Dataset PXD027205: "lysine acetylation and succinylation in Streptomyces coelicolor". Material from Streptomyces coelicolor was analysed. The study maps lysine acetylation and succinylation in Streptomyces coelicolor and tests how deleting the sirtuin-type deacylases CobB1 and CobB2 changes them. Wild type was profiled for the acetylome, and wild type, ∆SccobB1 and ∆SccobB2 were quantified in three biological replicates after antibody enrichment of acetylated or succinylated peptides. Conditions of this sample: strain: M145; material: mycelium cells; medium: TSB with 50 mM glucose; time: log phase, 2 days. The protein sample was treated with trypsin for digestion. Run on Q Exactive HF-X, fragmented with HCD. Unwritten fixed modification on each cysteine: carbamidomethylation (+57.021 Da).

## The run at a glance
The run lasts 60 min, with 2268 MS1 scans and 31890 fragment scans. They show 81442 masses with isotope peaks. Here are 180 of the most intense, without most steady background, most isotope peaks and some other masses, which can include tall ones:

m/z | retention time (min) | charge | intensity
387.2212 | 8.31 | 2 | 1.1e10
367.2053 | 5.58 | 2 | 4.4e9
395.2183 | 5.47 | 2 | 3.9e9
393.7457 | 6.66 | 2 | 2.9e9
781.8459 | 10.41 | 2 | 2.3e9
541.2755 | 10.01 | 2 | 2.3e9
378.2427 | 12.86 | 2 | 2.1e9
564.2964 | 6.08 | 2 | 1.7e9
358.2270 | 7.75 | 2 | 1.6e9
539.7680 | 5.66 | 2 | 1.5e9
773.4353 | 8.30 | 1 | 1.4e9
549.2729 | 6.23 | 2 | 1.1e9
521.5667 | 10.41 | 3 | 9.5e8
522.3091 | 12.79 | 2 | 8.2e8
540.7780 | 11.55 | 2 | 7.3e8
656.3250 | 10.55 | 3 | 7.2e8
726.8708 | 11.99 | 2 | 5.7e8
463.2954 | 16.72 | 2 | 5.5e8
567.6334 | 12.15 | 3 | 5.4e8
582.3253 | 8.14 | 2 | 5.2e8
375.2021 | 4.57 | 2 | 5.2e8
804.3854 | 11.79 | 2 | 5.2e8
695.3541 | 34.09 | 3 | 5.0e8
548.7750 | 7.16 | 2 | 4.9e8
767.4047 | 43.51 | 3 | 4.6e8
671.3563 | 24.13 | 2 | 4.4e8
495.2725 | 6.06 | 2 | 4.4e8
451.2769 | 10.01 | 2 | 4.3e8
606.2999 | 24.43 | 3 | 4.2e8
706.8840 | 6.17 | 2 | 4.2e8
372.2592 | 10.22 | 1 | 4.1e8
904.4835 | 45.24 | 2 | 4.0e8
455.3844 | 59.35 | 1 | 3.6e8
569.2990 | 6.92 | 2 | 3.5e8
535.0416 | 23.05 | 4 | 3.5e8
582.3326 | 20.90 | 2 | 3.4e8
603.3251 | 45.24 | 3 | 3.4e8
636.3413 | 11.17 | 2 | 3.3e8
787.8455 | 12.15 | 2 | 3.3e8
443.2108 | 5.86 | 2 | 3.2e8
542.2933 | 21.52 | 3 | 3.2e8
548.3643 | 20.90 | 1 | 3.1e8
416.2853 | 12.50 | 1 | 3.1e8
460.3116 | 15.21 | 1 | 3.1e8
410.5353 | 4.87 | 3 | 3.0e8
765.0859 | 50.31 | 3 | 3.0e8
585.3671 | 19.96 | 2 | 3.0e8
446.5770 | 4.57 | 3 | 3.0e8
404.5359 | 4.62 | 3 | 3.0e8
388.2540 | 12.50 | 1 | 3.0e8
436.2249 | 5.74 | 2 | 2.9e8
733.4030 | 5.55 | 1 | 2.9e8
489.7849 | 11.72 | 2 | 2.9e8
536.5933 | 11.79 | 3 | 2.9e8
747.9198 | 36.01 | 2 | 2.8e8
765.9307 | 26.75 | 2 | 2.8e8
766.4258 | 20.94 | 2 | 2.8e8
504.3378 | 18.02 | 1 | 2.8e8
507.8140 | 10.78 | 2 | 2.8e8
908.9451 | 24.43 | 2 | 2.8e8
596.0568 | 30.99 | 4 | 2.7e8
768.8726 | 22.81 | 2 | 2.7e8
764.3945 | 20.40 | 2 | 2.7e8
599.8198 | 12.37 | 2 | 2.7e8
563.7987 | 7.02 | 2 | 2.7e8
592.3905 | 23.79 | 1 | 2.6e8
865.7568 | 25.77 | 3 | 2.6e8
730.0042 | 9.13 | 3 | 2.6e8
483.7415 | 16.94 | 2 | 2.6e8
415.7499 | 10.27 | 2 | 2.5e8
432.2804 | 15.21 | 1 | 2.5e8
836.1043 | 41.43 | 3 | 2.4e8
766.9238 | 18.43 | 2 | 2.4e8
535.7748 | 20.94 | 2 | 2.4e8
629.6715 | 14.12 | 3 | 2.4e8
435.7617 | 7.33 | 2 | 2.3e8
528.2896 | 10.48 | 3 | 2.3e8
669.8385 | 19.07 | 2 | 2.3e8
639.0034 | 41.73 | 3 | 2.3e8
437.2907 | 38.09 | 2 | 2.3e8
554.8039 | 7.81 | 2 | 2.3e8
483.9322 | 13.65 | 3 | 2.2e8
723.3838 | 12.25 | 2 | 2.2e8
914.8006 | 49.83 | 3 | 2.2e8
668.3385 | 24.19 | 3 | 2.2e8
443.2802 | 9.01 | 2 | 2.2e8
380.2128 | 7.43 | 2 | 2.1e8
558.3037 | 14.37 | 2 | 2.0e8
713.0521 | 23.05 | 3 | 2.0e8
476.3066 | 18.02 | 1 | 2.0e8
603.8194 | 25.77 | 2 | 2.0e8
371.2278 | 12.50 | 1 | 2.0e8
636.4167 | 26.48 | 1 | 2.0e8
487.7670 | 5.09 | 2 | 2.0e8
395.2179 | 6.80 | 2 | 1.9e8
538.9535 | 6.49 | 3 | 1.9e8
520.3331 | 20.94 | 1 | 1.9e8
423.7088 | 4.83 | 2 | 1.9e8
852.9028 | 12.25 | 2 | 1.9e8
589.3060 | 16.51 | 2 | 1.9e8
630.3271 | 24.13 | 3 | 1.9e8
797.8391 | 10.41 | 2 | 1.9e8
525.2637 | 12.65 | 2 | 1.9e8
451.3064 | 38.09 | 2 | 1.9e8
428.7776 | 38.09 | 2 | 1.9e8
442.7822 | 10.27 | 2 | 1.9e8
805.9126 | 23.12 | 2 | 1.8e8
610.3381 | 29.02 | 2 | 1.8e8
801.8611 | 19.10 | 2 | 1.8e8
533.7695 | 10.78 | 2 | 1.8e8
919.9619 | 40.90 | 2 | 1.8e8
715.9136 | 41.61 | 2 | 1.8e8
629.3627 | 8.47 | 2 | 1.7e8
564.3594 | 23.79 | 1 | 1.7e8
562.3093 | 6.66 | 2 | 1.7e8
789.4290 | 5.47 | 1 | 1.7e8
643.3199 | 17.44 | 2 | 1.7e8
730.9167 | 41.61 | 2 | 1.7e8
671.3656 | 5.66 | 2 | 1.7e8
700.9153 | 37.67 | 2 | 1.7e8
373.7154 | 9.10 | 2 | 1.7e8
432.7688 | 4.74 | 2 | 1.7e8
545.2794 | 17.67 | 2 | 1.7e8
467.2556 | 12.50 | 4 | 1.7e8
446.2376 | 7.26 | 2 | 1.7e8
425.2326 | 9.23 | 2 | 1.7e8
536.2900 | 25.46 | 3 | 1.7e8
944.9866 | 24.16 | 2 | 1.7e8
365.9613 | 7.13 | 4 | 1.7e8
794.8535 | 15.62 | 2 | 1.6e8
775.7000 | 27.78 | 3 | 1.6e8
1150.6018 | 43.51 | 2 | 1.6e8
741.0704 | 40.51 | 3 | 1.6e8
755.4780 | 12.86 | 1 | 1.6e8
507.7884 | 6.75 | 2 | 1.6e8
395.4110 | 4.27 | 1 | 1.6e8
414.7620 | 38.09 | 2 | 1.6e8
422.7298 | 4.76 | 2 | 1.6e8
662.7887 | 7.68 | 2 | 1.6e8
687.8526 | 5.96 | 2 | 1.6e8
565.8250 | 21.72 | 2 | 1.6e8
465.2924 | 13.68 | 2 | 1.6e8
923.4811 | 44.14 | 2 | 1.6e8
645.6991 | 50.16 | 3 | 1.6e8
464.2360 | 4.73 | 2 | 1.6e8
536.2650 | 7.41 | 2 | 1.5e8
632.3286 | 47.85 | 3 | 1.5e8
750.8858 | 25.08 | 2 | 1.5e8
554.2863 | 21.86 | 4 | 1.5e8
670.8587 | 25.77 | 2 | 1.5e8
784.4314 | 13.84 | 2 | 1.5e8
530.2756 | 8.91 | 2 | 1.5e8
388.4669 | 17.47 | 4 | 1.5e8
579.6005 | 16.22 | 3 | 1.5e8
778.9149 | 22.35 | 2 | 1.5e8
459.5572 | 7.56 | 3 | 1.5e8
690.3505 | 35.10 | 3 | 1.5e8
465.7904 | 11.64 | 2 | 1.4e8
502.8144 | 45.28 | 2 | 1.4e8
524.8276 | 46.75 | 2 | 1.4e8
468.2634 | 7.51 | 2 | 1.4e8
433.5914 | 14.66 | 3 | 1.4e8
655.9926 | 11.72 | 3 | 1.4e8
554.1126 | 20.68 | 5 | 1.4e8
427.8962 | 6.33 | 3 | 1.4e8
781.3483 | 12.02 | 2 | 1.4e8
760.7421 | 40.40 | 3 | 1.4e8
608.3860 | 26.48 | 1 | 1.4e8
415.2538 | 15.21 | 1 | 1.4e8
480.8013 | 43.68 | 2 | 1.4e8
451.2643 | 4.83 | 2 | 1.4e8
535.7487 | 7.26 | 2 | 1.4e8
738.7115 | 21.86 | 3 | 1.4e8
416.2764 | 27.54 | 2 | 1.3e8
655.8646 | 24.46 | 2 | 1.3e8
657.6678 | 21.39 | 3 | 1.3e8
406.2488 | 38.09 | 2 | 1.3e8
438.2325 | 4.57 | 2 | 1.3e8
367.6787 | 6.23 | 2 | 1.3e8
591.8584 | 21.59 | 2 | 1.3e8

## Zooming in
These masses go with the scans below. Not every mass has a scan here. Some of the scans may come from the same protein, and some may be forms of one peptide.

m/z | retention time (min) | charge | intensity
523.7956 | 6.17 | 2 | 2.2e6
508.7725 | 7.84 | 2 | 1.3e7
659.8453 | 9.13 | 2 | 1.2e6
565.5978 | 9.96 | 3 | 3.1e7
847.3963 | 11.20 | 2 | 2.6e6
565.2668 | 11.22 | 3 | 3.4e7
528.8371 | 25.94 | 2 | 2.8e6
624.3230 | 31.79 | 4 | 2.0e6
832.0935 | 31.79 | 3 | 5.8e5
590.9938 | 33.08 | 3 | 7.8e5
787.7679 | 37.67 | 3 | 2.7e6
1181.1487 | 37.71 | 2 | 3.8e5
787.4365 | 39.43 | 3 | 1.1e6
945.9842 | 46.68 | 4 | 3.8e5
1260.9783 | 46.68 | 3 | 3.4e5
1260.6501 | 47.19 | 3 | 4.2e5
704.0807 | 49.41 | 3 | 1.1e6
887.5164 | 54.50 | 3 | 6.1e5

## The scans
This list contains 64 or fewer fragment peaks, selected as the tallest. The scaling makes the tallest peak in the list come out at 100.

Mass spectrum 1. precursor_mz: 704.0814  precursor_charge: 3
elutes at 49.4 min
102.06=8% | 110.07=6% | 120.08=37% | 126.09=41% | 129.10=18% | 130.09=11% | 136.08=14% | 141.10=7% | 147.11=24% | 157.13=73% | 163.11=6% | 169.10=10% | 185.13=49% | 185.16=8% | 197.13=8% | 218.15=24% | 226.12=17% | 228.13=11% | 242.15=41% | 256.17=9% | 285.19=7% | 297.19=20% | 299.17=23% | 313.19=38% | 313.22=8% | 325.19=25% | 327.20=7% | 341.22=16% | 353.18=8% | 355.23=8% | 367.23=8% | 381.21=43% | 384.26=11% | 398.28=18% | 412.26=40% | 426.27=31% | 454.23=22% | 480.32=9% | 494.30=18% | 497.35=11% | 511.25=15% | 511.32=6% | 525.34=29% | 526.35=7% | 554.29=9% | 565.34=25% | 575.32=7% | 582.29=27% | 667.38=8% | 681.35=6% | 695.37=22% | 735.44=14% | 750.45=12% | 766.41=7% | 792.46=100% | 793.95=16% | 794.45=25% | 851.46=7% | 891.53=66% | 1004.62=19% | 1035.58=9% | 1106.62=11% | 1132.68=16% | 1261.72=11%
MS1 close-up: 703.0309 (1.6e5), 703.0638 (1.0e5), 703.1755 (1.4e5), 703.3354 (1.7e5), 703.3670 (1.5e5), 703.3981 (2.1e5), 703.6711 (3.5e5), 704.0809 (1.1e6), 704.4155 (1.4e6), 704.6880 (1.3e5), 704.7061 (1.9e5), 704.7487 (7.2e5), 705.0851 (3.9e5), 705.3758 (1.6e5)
Peak annotations:
* 147.11 = y1 +K
* 218.15 = y2 +A
* 381.21 = y3 +Y
* 494.30 = y4 +L
* 565.34 = y5 +A
* 735.44 = y6 +K(+42.01)
* 792.46 = y7 +G
* 891.53 = y8 +V
* 1004.62 = y9 +I
* 1132.68 = y11 +GA
* 1261.72 = y12 +E
* 185.13 = b2 +AI
* 256.17 = b3 +A
* 313.19 = b4 +G
* 426.27 = b5 +L
* 525.34 = b6 +V
* 750.45 = b9 +PAG
* 1035.58 = b12 +VEG
* 1106.62 = b13 +A
* 129.10 = y1-H2O
* 130.09 = y1-NH3
* 157.13 = a2
* 285.19 = a4
* 497.35 = a6
* 141.10 = PA-CO internal
* 169.10 = PA internal
* 197.13 = VP internal
* 226.12 = PAG internal
* 228.13 = GK(+42.01) internal
* 242.15 = K(+42.01)A internal
* 299.17 = GK(+42.01)A internal
* 325.19 = VPAG internal
* 327.20 = VGK(+42.01) internal
* 341.22 = AGLV internal
* 355.23 = K(+42.01)AL internal
* 367.23 = GLVP internal
* 412.26 = GK(+42.01)AL internal
* 454.23 = PAGVE internal
* 511.25 = PAGVEG internal
* 102.06 = Imm-E
* 126.09 = Imm-K(ac)-NH3
* 136.08 = Imm-Y
Peptide candidates:
- AIAGLVPAGVEGAIVGK(+42.01)ALYAK [0.99]
From: Phosphoribosyl isomerase A (priA, P16250)

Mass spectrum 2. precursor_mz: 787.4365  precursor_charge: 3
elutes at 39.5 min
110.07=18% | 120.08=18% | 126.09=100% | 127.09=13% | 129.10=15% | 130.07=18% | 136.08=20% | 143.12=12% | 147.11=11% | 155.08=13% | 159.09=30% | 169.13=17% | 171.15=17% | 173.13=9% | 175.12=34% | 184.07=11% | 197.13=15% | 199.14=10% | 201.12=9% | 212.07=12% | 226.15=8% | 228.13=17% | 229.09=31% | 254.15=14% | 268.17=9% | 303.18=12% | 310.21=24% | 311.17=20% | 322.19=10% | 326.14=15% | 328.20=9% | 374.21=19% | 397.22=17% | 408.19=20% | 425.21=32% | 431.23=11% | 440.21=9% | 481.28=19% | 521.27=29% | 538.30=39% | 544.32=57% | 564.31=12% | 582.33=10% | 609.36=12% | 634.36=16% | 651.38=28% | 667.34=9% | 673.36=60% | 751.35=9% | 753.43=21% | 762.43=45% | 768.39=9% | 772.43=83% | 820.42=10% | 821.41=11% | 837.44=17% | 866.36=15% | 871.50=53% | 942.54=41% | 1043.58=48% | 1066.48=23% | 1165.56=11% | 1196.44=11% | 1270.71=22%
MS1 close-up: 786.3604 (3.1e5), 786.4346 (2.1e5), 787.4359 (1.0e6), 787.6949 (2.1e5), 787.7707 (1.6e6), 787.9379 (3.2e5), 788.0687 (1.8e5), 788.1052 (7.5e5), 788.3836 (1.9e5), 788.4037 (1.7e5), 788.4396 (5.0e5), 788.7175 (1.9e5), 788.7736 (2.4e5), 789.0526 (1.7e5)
Peak annotations:
* 175.12 = y1 +R
* 303.18 = y2 +Q
* 374.21 = y3 +A
* 544.32 = y5 +GL
* 673.36 = y6 +E
* 772.43 = y7 +V
* 871.50 = y8 +V
* 942.54 = y9 +A
* 1043.58 = y10 +T
* 1270.71 = y12 +GK(+42.01)
* 762.43 = y15++ +PGV
* 229.09 = b2 +NN
* 326.14 = b3 +P
* 425.21 = b4 +V
* 538.30 = b5 +L
* 651.38 = b6 +I
* 837.44 = b8 +GE
* 753.43 = y15-H2O++
* 212.07 = b2-NH3
* 408.19 = b4-NH3
* 521.27 = b5-NH3
* 634.36 = b6-NH3
* 820.42 = b8-NH3
* 397.22 = a4
* 127.09 = PG-CO internal
* 155.08 = PG internal
* 169.13 = PV-CO internal
* 171.15 = VV-CO internal
* 197.13 = PV internal
* 199.14 = VV internal
* 228.13 = GK(+42.01) internal
* 254.15 = PGV internal
* 310.21 = PVL internal
* 311.17 = NPV internal
* 481.28 = PGVGK(+42.01) internal
* 582.33 = PGVGK(+42.01)T internal
* 609.36 = PVLIGE internal
* 126.09 = Imm-K(ac)-NH3
* 143.12 = Imm-K(ac)
Peptide candidates:
- NNPVLIGEPGVGK(+42.01)TAVVEGLAQR [0.99]
From: Chaperone protein ClpB (clpB, Q8CJV9)

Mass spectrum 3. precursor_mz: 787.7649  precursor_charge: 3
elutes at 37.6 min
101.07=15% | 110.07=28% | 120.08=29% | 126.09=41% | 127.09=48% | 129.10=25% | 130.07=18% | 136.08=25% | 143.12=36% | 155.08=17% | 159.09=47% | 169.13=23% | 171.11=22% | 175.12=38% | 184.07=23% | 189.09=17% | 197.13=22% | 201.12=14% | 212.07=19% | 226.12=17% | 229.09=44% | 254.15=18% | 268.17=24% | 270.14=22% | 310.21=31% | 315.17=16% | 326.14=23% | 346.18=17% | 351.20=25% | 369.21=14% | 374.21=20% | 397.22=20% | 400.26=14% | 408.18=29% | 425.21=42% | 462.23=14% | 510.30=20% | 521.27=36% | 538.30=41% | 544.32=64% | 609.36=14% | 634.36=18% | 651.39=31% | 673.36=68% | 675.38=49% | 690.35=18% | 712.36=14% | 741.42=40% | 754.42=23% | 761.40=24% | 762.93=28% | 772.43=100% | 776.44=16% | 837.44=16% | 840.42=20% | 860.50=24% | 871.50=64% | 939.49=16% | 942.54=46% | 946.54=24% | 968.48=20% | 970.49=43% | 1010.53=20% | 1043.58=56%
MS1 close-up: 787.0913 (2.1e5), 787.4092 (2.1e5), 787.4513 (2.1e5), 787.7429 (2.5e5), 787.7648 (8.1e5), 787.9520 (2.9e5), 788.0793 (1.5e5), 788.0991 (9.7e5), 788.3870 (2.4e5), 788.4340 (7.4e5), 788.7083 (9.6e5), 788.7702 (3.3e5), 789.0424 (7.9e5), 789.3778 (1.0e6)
Peak annotations:
* 175.12 = y1 +R
* 374.21 = y3 +AQ
* 544.32 = y5 +GL
* 673.36 = y6 +E
* 772.43 = y7 +V
* 871.50 = y8 +V
* 942.54 = y9 +A
* 1043.58 = y10 +T
* 229.09 = b2 +NN
* 326.14 = b3 +P
* 425.21 = b4 +V
* 538.30 = b5 +L
* 651.39 = b6 +I
* 837.44 = b8 +GE
* 754.42 = y7-H2O
* 212.07 = b2-NH3
* 408.18 = b4-NH3
* 521.27 = b5-NH3
* 634.36 = b6-NH3
* 397.22 = a4
* 510.30 = a5
* 127.09 = PG-CO internal
* 155.08 = PG internal
* 169.13 = PV-CO internal
* 171.11 = IG internal
* 197.13 = PV internal
* 254.15 = PGV internal
* 310.21 = PVL internal
* 609.36 = PVLIGE internal
* 101.07 = Imm-Q
* 126.09 = Imm-K(ac)-NH3
* 143.12 = Imm-K(ac)
Peptide candidates:
- NNPVLIGEPGVGK(+42.01)TAVVEGLAQR via the M+1 peak [0.90]
From: Chaperone protein ClpB (clpB, Q8CJV9)

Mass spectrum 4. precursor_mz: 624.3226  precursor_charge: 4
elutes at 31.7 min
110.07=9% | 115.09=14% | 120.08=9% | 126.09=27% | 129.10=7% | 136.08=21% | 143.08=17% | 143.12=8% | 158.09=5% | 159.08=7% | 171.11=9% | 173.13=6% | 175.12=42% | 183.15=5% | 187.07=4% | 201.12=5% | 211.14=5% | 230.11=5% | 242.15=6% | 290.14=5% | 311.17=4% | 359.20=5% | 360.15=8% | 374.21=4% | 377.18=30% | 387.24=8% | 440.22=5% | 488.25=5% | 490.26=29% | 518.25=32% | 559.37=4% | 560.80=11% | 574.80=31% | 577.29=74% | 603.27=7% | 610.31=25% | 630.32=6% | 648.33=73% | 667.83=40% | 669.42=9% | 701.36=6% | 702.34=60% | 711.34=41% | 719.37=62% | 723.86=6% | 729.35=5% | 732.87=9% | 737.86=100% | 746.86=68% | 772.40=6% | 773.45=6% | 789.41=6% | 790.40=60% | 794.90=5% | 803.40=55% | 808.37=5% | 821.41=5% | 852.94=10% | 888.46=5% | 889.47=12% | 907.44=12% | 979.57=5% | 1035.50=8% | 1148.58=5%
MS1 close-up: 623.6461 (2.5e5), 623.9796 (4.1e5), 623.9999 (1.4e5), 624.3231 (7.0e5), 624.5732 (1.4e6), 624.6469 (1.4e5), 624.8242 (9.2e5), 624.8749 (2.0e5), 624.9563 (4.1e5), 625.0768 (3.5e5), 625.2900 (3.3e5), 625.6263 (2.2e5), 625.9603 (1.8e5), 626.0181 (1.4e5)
Peak annotations:
* 175.12 = y1 +R
* 290.14 = y2 +D
* 377.18 = y3 +S
* 490.26 = y4 +L
* 577.29 = y5 +S
* 648.33 = y6 +A
* 719.37 = y7 +A
* 790.40 = y8 +A
* 889.47 = y9 +V
* 808.37 = b6
* 907.44 = b7 +V
* 1035.50 = b8 +Q
* 518.25 = b8++
* 1148.58 = b9 +I
* 574.80 = b9++
* 610.31 = b10++ +A
* 667.83 = b11++ +D
* 711.34 = b12++ +S
* 746.86 = b13++ +A
* 803.40 = b14++ +L
* 852.94 = b15++ +V
* 888.46 = b16++ +A
* 158.09 = y1-NH3
* 360.15 = y3-NH3
* 630.32 = y6-H2O
* 701.36 = y7-H2O
* 702.34 = y7-NH3
* 772.40 = y8-H2O
* 737.86 = b13-H2O++
* 794.90 = b14-NH3++
* 115.09 = AA-CO internal
* 143.08 = AA internal
* 159.08 = SA internal
* 171.11 = VA internal
* 173.13 = SL-CO internal
* 187.07 = AD internal
* 201.12 = SL internal
* 230.11 = AAS internal
* 242.15 = QI internal
* 110.07 = Imm-H
* 126.09 = Imm-K(ac)-NH3
* 136.08 = Imm-Y
* 143.12 = Imm-K(ac)
Peptide candidates:
- YEAHHK(+42.01)VQIADSALVAAASLSDR [0.99]
From: Chaperone protein ClpB (clpB, Q8CJV9)

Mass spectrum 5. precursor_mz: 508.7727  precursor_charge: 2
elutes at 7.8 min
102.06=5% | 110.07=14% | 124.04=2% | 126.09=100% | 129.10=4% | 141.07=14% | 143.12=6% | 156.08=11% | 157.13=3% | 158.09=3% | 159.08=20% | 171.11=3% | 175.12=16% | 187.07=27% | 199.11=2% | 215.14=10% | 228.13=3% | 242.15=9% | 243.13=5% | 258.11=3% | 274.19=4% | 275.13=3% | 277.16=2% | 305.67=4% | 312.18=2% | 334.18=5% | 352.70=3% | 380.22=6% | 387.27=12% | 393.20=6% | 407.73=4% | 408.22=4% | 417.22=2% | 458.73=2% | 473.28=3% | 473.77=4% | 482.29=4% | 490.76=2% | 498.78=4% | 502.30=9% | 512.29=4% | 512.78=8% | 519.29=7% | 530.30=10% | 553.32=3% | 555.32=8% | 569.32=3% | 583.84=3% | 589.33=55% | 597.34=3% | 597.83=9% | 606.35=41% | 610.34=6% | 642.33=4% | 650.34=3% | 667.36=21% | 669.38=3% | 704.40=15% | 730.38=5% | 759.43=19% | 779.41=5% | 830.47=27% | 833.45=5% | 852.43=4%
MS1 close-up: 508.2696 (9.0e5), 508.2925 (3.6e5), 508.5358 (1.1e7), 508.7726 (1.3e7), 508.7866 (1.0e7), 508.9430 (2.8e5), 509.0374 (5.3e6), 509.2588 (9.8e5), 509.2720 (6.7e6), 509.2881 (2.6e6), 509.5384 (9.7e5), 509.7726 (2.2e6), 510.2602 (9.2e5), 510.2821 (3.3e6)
Peak annotations:
* 175.12 = y1 +R
* 274.19 = y2 +V
* 387.27 = y3 +L
* 502.30 = y4 +D
* 589.33 = y5 +S
* 759.43 = y6 +K(+42.01)
* 380.22 = y6++
* 830.47 = y7 +A
* 187.07 = b2 +GE
* 258.11 = b3 +A
* 158.09 = y1-NH3
* 159.08 = a2
* 102.06 = Imm-E
* 126.09 = Imm-K(ac)-NH3
* 143.12 = Imm-K(ac)
Peptide candidates:
- GEAK(+42.01)SDLVR [0.99]
From: Methylase (SCO6971, Q9KZB8)

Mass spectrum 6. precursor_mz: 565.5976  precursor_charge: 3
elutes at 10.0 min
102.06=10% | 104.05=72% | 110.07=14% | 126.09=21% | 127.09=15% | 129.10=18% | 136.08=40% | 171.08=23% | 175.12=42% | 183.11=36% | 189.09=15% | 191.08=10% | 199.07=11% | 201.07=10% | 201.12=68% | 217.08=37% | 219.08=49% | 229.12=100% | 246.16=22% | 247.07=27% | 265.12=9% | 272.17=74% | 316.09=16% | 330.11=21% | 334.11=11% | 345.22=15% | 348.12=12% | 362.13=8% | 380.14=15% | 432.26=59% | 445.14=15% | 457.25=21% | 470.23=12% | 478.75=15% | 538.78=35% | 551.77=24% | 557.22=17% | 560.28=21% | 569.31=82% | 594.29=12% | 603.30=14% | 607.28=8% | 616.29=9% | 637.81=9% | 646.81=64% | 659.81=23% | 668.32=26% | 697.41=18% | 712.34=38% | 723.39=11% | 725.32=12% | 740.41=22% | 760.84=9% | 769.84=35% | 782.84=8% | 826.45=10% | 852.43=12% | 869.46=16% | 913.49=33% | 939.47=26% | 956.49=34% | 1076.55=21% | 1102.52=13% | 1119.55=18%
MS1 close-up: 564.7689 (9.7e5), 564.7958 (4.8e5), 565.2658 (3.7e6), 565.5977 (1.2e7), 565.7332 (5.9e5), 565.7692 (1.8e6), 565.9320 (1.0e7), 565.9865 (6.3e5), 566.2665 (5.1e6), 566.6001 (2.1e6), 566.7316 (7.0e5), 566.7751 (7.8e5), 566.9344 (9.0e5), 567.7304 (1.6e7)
Peak annotations: no assignments
Peptide candidates: none found

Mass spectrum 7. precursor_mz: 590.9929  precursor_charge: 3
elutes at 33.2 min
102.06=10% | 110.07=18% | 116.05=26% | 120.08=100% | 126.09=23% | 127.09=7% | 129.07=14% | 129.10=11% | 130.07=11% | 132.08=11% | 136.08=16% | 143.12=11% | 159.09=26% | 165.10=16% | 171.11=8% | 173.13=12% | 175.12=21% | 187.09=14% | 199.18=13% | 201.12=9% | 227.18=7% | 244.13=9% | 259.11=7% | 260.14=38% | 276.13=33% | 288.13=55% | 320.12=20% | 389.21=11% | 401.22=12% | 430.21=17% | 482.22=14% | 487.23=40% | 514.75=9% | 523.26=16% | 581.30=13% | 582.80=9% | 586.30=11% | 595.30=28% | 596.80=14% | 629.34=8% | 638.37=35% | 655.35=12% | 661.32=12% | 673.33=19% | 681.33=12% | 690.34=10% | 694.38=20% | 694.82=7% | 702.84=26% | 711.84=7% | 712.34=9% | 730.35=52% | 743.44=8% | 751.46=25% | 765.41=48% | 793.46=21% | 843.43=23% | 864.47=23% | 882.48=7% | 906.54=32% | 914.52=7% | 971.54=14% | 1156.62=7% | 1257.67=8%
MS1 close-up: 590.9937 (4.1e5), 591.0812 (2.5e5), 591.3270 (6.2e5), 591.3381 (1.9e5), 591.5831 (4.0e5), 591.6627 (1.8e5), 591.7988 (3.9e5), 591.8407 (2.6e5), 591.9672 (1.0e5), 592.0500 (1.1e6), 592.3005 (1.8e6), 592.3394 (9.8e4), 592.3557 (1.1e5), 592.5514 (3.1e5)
Peak annotations:
* 175.12 = y1 +R
* 638.37 = y6
* 751.46 = y7 +I
* 914.52 = y8 +Y
* 971.54 = y9 +G
* 1156.62 = y12 +GGA
* 1257.67 = y13 +T
* 629.34 = y13++
* 288.13 = b2 +TW
* 401.22 = b3 +L
* 260.14 = a2
* 110.07 = Imm-H
* 136.08 = Imm-Y
* 159.09 = Imm-W
Peptide candidates:
- TWLITGGAGYIGAHVVR [0.99]
From: UDP-glucose 4-epimerase (galE2, Q9L047)

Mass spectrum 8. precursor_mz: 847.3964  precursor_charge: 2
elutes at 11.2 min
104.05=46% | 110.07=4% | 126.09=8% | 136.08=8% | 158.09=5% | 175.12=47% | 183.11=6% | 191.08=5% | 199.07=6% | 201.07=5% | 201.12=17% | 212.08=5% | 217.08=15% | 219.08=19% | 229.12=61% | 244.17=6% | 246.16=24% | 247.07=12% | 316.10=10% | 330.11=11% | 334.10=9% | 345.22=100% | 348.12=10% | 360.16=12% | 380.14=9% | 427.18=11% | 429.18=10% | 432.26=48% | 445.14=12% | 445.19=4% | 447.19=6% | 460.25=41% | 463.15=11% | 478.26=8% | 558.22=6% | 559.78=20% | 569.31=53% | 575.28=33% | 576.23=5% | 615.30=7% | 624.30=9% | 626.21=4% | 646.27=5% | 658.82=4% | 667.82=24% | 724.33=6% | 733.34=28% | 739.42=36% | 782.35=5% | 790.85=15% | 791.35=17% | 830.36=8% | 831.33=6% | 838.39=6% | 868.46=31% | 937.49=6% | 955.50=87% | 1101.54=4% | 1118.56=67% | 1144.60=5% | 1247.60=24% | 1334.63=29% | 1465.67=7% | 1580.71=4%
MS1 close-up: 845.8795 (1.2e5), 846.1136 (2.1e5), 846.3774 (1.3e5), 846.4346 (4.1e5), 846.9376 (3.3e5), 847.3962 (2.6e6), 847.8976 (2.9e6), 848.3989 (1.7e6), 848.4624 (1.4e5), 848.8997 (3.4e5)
Peak annotations:
* 175.12 = y1 +R
* 246.16 = y2 +A
* 345.22 = y3 +V
* 432.26 = y4 +S
* 569.31 = y5 +H
* 739.42 = y6 +K(+42.01)
* 868.46 = y7 +E
* 955.50 = y8 +S
* 478.26 = y8++
* 1118.56 = y9 +Y
* 559.78 = y9++
* 1247.60 = y10 +E
* 624.30 = y10++
* 1334.63 = y11 +S
* 667.82 = y11++
* 1465.67 = y12 +M
* 733.34 = y12++
* 1580.71 = y13 +D
* 790.85 = y13++
* 229.12 = b2 +ID
* 360.16 = b3 +M
* 447.19 = b4 +S
* 576.23 = b5 +E
* 158.09 = y1-NH3
* 1101.54 = y9-NH3
* 615.30 = y10-H2O++
* 658.82 = y11-H2O++
* 724.33 = y12-H2O++
* 429.18 = b4-H2O
* 558.22 = b5-H2O
* 201.12 = a2
* 838.39 = precursor-H2O++
* 191.08 = MS-CO internal
* 199.07 = SE-H2O internal
* 201.07 = MS-H2O internal
* 217.08 = SE internal
* 219.08 = MS internal
* 247.07 = DM internal
* 316.10 = DMS-H2O internal
* 330.11 = MSE-H2O internal
* 334.10 = DMS internal
* 348.12 = MSE internal
* 380.14 = SEY internal
* 463.15 = DMSE internal
* 104.05 = Imm-M
* 110.07 = Imm-H
* 126.09 = Imm-K(ac)-NH3
* 136.08 = Imm-Y
* 791.35 = y13++ 13C
Peptide candidates:
- IDMSEYSEK(+42.01)HSVAR [0.99]
From: Chaperone protein ClpB (clpB, Q8CJV9)

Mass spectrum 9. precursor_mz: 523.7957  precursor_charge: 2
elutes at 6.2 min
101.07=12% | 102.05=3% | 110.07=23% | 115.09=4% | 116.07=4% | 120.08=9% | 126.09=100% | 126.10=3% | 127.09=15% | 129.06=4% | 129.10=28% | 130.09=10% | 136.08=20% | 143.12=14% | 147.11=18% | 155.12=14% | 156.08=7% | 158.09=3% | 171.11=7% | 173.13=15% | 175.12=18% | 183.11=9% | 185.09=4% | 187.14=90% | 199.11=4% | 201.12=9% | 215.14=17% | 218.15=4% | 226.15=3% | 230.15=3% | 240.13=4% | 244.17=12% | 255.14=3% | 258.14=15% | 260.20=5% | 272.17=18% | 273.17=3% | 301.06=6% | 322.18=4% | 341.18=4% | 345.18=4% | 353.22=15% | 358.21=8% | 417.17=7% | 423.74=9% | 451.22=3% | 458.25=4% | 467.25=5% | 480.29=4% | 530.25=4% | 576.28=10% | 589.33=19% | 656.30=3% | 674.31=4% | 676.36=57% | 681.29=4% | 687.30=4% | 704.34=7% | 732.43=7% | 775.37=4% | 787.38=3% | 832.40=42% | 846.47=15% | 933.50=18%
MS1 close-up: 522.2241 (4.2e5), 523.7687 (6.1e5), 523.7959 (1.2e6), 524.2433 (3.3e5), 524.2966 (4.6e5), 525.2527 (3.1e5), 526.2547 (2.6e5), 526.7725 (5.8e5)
Peak annotations:
* 147.11 = y1 +K
* 260.20 = y2 +L
* 589.33 = y6
* 676.36 = y7 +S
* 846.47 = y8 +K(+42.01)
* 423.74 = y8++
* 933.50 = y9 +S
* 467.25 = y9++
* 201.12 = b2 +LS
* 258.14 = b5++ +K(+42.01)SG
* 129.10 = y1-H2O
* 130.09 = y1-NH3
* 458.25 = y9-H2O++
* 183.11 = b2-H2O
* 353.22 = b3-H2O
* 173.13 = a2
* 345.18 = SK(+42.01)S internal
* 126.09 = Imm-K(ac)-NH3
* 143.12 = Imm-K(ac)
Peptide candidates:
- LSK(+42.01)SGSNALK [0.99]
From: Small secreted protein (SCO3546, Q9X912)

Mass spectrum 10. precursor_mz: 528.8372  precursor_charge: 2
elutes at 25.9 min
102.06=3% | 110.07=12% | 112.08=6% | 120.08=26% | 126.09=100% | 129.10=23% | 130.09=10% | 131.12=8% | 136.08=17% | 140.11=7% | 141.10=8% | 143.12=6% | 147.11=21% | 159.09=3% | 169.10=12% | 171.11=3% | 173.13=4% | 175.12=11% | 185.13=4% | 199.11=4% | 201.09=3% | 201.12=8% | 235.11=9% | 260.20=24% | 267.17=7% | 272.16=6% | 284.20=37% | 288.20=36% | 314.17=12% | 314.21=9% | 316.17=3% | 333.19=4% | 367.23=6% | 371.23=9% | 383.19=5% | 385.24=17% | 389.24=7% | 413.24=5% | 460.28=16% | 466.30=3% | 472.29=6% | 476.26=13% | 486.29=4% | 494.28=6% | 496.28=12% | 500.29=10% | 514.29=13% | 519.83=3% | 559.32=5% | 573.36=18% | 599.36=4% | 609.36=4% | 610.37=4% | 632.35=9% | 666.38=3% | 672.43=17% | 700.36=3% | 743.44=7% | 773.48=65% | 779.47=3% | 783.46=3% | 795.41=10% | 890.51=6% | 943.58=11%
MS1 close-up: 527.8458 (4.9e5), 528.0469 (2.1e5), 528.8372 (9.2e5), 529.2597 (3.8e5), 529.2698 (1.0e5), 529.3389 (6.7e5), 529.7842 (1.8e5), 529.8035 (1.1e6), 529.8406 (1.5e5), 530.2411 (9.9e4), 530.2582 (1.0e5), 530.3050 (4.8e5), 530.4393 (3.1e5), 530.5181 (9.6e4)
Peak annotations:
* 147.11 = y1 +K
* 260.20 = y2 +I
* 389.24 = y3 +E
* 460.28 = y4 +A
* 573.36 = y5 +L
* 672.43 = y6 +V
* 773.48 = y7 +T
* 943.58 = y8 +K(+42.01)
* 472.29 = y8++
* 284.20 = b2 +LK(+42.01)
* 385.24 = b3 +T
* 129.10 = y1-H2O
* 130.09 = y1-NH3
* 371.23 = y3-H2O
* 267.17 = b2-NH3
* 367.23 = b3-H2O
* 466.30 = b4-H2O
* 779.47 = b7-H2O
* 519.83 = precursor-H2O++
* 314.17 = LAE internal
* 314.21 = TVL internal
* 413.24 = VLAE internal
* 102.06 = Imm-E
* 126.09 = Imm-K(ac)-NH3
* 143.12 = Imm-K(ac)
Peptide candidates:
- LK(+42.01)TVLAEIK [0.99]
From: Chaperone protein ClpB (clpB, Q8CJV9)

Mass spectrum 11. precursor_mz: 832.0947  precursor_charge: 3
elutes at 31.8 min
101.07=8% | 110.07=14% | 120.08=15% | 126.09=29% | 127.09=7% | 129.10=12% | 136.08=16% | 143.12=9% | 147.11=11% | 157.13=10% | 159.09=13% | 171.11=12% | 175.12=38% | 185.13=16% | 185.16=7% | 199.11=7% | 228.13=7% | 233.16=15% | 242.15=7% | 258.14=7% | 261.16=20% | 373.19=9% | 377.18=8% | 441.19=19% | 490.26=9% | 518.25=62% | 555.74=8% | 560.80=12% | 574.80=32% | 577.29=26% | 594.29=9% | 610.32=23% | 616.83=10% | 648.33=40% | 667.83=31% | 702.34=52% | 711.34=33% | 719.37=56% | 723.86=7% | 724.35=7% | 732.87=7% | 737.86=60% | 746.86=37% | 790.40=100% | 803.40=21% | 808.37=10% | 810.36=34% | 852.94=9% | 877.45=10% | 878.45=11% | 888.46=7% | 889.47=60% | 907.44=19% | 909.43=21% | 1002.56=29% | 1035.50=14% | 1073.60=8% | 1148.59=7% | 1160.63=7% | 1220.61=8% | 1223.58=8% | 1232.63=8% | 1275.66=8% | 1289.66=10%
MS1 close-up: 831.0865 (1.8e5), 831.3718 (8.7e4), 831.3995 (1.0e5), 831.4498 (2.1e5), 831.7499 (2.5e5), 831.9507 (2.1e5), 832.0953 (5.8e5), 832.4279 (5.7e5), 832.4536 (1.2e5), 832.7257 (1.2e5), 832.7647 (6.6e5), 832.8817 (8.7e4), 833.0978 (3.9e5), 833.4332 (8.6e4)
Same neutral mass as scan 4, in a different charge state and at about the same time. Recurring here: that scan's y1, y3, y4, y5, y6, y7, y8 and y9.
Peak annotations:
* 175.12 = y1 +R
* 377.18 = y3 +SD
* 490.26 = y4 +L
* 577.29 = y5 +S
* 648.33 = y6 +A
* 719.37 = y7 +A
* 790.40 = y8 +A
* 889.47 = y9 +V
* 1002.56 = y10 +L
* 1073.60 = y11 +A
* 1160.63 = y12 +S
* 1275.66 = y13 +D
* 808.37 = b6
* 907.44 = b7 +V
* 1035.50 = b8 +Q
* 518.25 = b8++
* 1148.59 = b9 +I
* 574.80 = b9++
* 610.32 = b10++ +A
* 667.83 = b11++ +D
* 711.34 = b12++ +S
* 746.86 = b13++ +A
* 803.40 = b14++ +L
* 852.94 = b15++ +V
* 888.46 = b16++ +A
* 702.34 = y7-NH3
* 737.86 = b13-H2O++
* 157.13 = IA-CO internal
* 171.11 = VA internal
* 185.13 = IA internal
* 228.13 = VQ internal
* 242.15 = QI internal
* 101.07 = Imm-Q
* 110.07 = Imm-H
* 126.09 = Imm-K(ac)-NH3
* 136.08 = Imm-Y
* 143.12 = Imm-K(ac)
Peptide candidates:
- YEAHHK(+42.01)VQIADSALVAAASLSDR [0.99]
From: Chaperone protein ClpB (clpB, Q8CJV9)

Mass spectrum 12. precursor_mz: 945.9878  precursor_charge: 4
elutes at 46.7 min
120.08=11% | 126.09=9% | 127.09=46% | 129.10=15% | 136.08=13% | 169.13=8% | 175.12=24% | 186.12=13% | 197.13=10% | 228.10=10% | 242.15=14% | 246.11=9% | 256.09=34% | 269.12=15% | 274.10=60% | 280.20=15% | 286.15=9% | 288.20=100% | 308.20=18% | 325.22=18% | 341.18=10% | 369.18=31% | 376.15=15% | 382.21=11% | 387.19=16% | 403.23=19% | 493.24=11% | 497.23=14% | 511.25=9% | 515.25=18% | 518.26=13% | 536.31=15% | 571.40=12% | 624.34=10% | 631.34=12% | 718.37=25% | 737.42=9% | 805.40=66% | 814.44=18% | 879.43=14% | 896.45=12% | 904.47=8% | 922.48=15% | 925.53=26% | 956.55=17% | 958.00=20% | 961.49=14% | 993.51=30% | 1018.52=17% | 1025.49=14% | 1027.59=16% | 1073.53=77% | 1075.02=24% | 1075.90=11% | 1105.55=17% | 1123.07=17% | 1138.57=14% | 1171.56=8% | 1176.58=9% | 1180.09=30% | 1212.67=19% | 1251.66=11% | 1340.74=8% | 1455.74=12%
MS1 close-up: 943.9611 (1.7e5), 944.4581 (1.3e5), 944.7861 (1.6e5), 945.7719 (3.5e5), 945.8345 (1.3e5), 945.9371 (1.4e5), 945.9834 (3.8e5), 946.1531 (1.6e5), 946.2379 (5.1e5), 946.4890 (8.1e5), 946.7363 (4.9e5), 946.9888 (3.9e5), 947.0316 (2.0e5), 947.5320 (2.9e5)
Peak annotations:
* 175.12 = y1 +R
* 288.20 = y2 +L
* 403.23 = y3 +D
* 518.26 = y4 +D
* 631.34 = y5 +L
* 718.37 = y6 +S
* 805.40 = y7 +S
* 904.47 = y8 +V
* 961.49 = y9 +G
* 1018.52 = y10 +G
* 1105.55 = y11 +S
* 1176.58 = y12 +A
* 814.44 = y16++
* 922.48 = y18++ +TD
* 958.00 = y19++ +A
* 993.51 = y20++ +A
* 1073.53 = y21++ +C
* 1123.07 = y22++ +V
* 1180.09 = y23++ +N
* 274.10 = b3 +DGT
* 387.19 = b4 +L
* 515.25 = b5 +Q
* 896.45 = b9
* 1025.49 = b10 +E
* 1138.57 = b11 +L
* 1251.66 = b12 +L
* 1171.56 = y23-NH3++
* 256.09 = b3-H2O
* 369.18 = b4-H2O
* 497.23 = b5-H2O
* 246.11 = a3
* 169.13 = PV-CO internal
* 197.13 = PV internal
* 242.15 = LQ internal
* 269.12 = GPN internal
* 382.21 = GPNL internal
* 126.09 = Imm-K(ac)-NH3
Peptide candidates:
- DGTLQGPNLELLK(+42.01)NVCAATDRPVVASGGVSSLDDLR via the M+1 peak [0.99]
From: Phosphoribosyl isomerase A (priA, P16250)

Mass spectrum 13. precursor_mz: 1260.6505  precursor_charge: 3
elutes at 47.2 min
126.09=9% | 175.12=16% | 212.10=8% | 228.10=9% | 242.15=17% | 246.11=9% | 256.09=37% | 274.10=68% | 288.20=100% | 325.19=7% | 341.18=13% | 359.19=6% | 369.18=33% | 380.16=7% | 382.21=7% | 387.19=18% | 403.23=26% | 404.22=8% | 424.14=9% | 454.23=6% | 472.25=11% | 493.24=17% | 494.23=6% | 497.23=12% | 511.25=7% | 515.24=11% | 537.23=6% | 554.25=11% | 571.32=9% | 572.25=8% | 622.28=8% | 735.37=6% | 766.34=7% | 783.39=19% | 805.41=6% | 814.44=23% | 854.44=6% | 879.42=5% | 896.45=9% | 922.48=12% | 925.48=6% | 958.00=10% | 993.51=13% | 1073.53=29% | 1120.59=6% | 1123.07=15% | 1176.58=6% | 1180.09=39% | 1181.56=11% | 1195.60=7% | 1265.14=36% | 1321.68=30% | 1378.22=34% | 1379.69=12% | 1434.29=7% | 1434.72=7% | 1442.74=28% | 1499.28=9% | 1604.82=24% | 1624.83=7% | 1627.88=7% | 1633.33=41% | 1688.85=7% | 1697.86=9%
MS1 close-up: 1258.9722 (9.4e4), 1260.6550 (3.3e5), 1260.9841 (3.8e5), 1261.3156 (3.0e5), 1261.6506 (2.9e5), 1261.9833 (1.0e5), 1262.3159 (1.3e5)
Peak annotations:
* 175.12 = y1 +R
* 288.20 = y2 +L
* 403.23 = y3 +D
* 805.41 = y7
* 1176.58 = y12
* 1627.88 = y16
* 814.44 = y16++
* 922.48 = y18++ +TD
* 958.00 = y19++ +A
* 993.51 = y20++ +A
* 1073.53 = y21++ +C
* 1123.07 = y22++ +V
* 1180.09 = y23++ +N
* 1265.14 = y24++ +K(+42.01)
* 1321.68 = y25++ +L
* 1378.22 = y26++ +L
* 1442.74 = y27++ +E
* 1499.28 = y28++ +L
* 1604.82 = y30++ +PN
* 1633.33 = y31++ +G
* 274.10 = b3 +DGT
* 387.19 = b4 +L
* 515.24 = b5 +Q
* 896.45 = b9
* 472.25 = y9-H2O++
* 1624.83 = y31-NH3++
* 1688.85 = y32-NH3++
* 256.09 = b3-H2O
* 369.18 = b4-H2O
* 497.23 = b5-H2O
* 554.25 = b6-H2O
* 766.34 = b8-NH3
* 879.42 = b9-NH3
* 246.11 = a3
* 359.19 = a4
* 212.10 = PN internal
* 242.15 = LQ internal
* 325.19 = PNL internal
* 382.21 = GPNL internal
* 454.23 = PNLE internal
* 126.09 = Imm-K(ac)-NH3
Peptide candidates:
- DGTLQGPNLELLK(+42.01)NVCAATDRPVVASGGVSSLDDLR [0.99]
From: Phosphoribosyl isomerase A (priA, P16250)

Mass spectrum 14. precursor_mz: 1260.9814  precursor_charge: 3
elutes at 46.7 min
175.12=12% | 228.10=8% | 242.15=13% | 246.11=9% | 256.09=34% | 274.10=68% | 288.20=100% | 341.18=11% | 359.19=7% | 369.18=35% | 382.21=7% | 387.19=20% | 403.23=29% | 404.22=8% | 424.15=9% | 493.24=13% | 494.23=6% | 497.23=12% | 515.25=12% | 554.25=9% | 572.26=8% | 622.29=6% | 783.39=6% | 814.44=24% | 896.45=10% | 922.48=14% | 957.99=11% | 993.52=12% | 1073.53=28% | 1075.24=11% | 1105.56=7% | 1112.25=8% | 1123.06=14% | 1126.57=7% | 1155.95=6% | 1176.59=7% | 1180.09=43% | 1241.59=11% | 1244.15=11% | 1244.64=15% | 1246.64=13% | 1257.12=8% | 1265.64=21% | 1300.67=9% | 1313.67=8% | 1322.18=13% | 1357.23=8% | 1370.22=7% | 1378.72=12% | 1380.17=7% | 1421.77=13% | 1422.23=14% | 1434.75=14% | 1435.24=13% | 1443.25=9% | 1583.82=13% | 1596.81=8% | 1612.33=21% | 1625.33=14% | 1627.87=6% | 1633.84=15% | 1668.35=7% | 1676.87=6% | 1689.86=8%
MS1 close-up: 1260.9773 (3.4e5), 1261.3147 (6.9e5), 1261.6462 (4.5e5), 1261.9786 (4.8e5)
Against scan 13, the neutral mass is about 0.99 Da heavier. The peaks in common include that scan's y16, y16++, y18++, y19++, y20++, y21++, y22++ and y23++. Moved by the same mass, divided by the ion's charge: scan 13's y24++ to 1265.64, y25++ to 1322.18, y26++ to 1378.72, y27++ to 1443.25, y31++ to 1633.84.
Peak annotations:
* 175.12 = y1 +R
* 288.20 = y2 +L
* 403.23 = y3 +D
* 1105.56 = y11
* 1176.59 = y12 +A
* 1627.87 = y16
* 814.44 = y16++
* 922.48 = y18++ +TD
* 957.99 = y19++ +A
* 993.52 = y20++ +A
* 1073.53 = y21++ +C
* 1123.06 = y22++ +V
* 1180.09 = y23++ +N
* 1265.64 = y24++ +K(+43.01)
* 1322.18 = y25++ +L
* 1378.72 = y26++ +L
* 1443.25 = y27++ +E
* 1633.84 = y31++
* 274.10 = b3 +DGT
* 387.19 = b4 +L
* 515.25 = b5 +Q
* 572.26 = b6 +G
* 896.45 = b9 +PNL
* 1689.86 = b33++
* 1257.12 = y24-NH3++
* 1313.67 = y25-NH3++
* 1370.22 = y26-NH3++
* 1596.81 = y30-NH3++
* 1625.33 = y31-NH3++
* 256.09 = b3-H2O
* 369.18 = b4-H2O
* 497.23 = b5-H2O
* 554.25 = b6-H2O
* 1244.64 = b23-H2O++
* 246.11 = a3
* 359.19 = a4
* 242.15 = LQ internal
* 382.21 = GPNL internal
Peptide candidates:
- DGTLQGPNLELLK(+43.01)NVCAATDRPVVASGGVSSLDDLR [0.90]
From: Phosphoribosyl isomerase A (priA, P16250)

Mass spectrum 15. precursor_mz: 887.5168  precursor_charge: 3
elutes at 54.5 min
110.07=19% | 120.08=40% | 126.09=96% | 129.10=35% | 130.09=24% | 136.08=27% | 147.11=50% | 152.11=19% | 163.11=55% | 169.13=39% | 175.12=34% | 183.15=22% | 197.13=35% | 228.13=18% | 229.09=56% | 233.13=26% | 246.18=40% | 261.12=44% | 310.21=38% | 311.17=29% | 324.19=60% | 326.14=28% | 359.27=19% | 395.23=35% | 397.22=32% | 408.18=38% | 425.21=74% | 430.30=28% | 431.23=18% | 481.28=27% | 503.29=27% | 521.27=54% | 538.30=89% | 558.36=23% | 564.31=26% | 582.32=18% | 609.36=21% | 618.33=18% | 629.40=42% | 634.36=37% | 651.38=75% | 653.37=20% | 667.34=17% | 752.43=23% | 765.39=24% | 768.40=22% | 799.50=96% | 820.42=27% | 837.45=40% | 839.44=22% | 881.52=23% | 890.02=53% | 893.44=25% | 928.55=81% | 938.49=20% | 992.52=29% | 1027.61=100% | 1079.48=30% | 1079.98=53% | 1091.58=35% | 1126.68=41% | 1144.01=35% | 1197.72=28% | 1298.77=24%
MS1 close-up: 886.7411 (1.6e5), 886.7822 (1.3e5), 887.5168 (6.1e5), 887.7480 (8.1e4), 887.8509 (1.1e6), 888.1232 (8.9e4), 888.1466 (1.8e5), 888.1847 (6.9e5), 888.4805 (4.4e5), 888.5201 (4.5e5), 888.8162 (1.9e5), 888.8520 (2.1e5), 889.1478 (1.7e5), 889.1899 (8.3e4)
Peak annotations:
* 147.11 = y1 +K
* 246.18 = y2 +V
* 359.27 = y3 +I
* 229.09 = b2 +NN
* 326.14 = b3 +P
* 425.21 = b4 +V
* 538.30 = b5 +L
* 651.38 = b6 +I
* 837.45 = b8 +GE
* 129.10 = y1-H2O
* 130.09 = y1-NH3
* 408.18 = b4-NH3
* 521.27 = b5-NH3
* 634.36 = b6-NH3
* 820.42 = b8-NH3
* 397.22 = a4
* 310.21 = PVL internal
* 311.17 = NPV internal
* 609.36 = PVLIGE internal
Peptide candidates:
- NNPVLIGEPGVGKTAVVEGLAQRIVK via the M+2 peak [0.90]
From: Chaperone protein ClpB (clpB, Q8CJV9)

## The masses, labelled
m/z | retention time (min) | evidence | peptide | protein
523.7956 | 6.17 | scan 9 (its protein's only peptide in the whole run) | LSK(+42.01)SGSNALK | Small secreted protein (Q9X912) (rests on one peptide)
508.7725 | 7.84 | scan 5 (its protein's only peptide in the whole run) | GEAK(+42.01)SDLVR | Methylase (Q9KZB8) (rests on one peptide)
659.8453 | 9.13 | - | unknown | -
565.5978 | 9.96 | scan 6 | unknown | -
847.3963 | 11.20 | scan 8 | IDMSEYSEK(+42.01)HSVAR | clpB
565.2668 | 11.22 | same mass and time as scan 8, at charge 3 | IDMSEYSEK(+42.01)HSVAR | clpB
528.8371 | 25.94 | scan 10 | LK(+42.01)TVLAEIK | clpB
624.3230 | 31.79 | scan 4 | YEAHHK(+42.01)VQIADSALVAAASLSDR | clpB
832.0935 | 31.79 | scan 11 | YEAHHK(+42.01)VQIADSALVAAASLSDR | clpB
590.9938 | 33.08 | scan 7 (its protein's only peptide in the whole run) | TWLITGGAGYIGAHVVR | galE2 (rests on one peptide)
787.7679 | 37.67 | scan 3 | NNPVLIGEPGVGK(+42.01)TAVVEGLAQR via the M+1 peak | clpB
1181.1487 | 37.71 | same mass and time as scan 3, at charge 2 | NNPVLIGEPGVGK(+42.01)TAVVEGLAQR via the M+1 peak | clpB
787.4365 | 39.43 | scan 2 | NNPVLIGEPGVGK(+42.01)TAVVEGLAQR | clpB
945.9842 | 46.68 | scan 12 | DGTLQGPNLELLK(+42.01)NVCAATDRPVVASGGVSSLDDLR via the M+1 peak | priA
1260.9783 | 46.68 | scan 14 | DGTLQGPNLELLK(+43.01)NVCAATDRPVVASGGVSSLDDLR | priA
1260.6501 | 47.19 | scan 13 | DGTLQGPNLELLK(+42.01)NVCAATDRPVVASGGVSSLDDLR | priA
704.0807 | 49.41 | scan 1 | AIAGLVPAGVEGAIVGK(+42.01)ALYAK | priA
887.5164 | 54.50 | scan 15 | NNPVLIGEPGVGKTAVVEGLAQRIVK via the M+2 peak | clpB

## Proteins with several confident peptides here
- Scans 1, 12, 13 and 14: 2 peptides of Phosphoribosyl isomerase A (priA, P16250). These scans cover residues 171-228 of its 240 residues.
- Scans 2, 3, 4, 8, 10, 11 and 15: 5 peptides of Chaperone protein ClpB (clpB, Q8CJV9). These scans cover residues 201-226, 260-268, 359-381 and 636-649 of its 865 residues.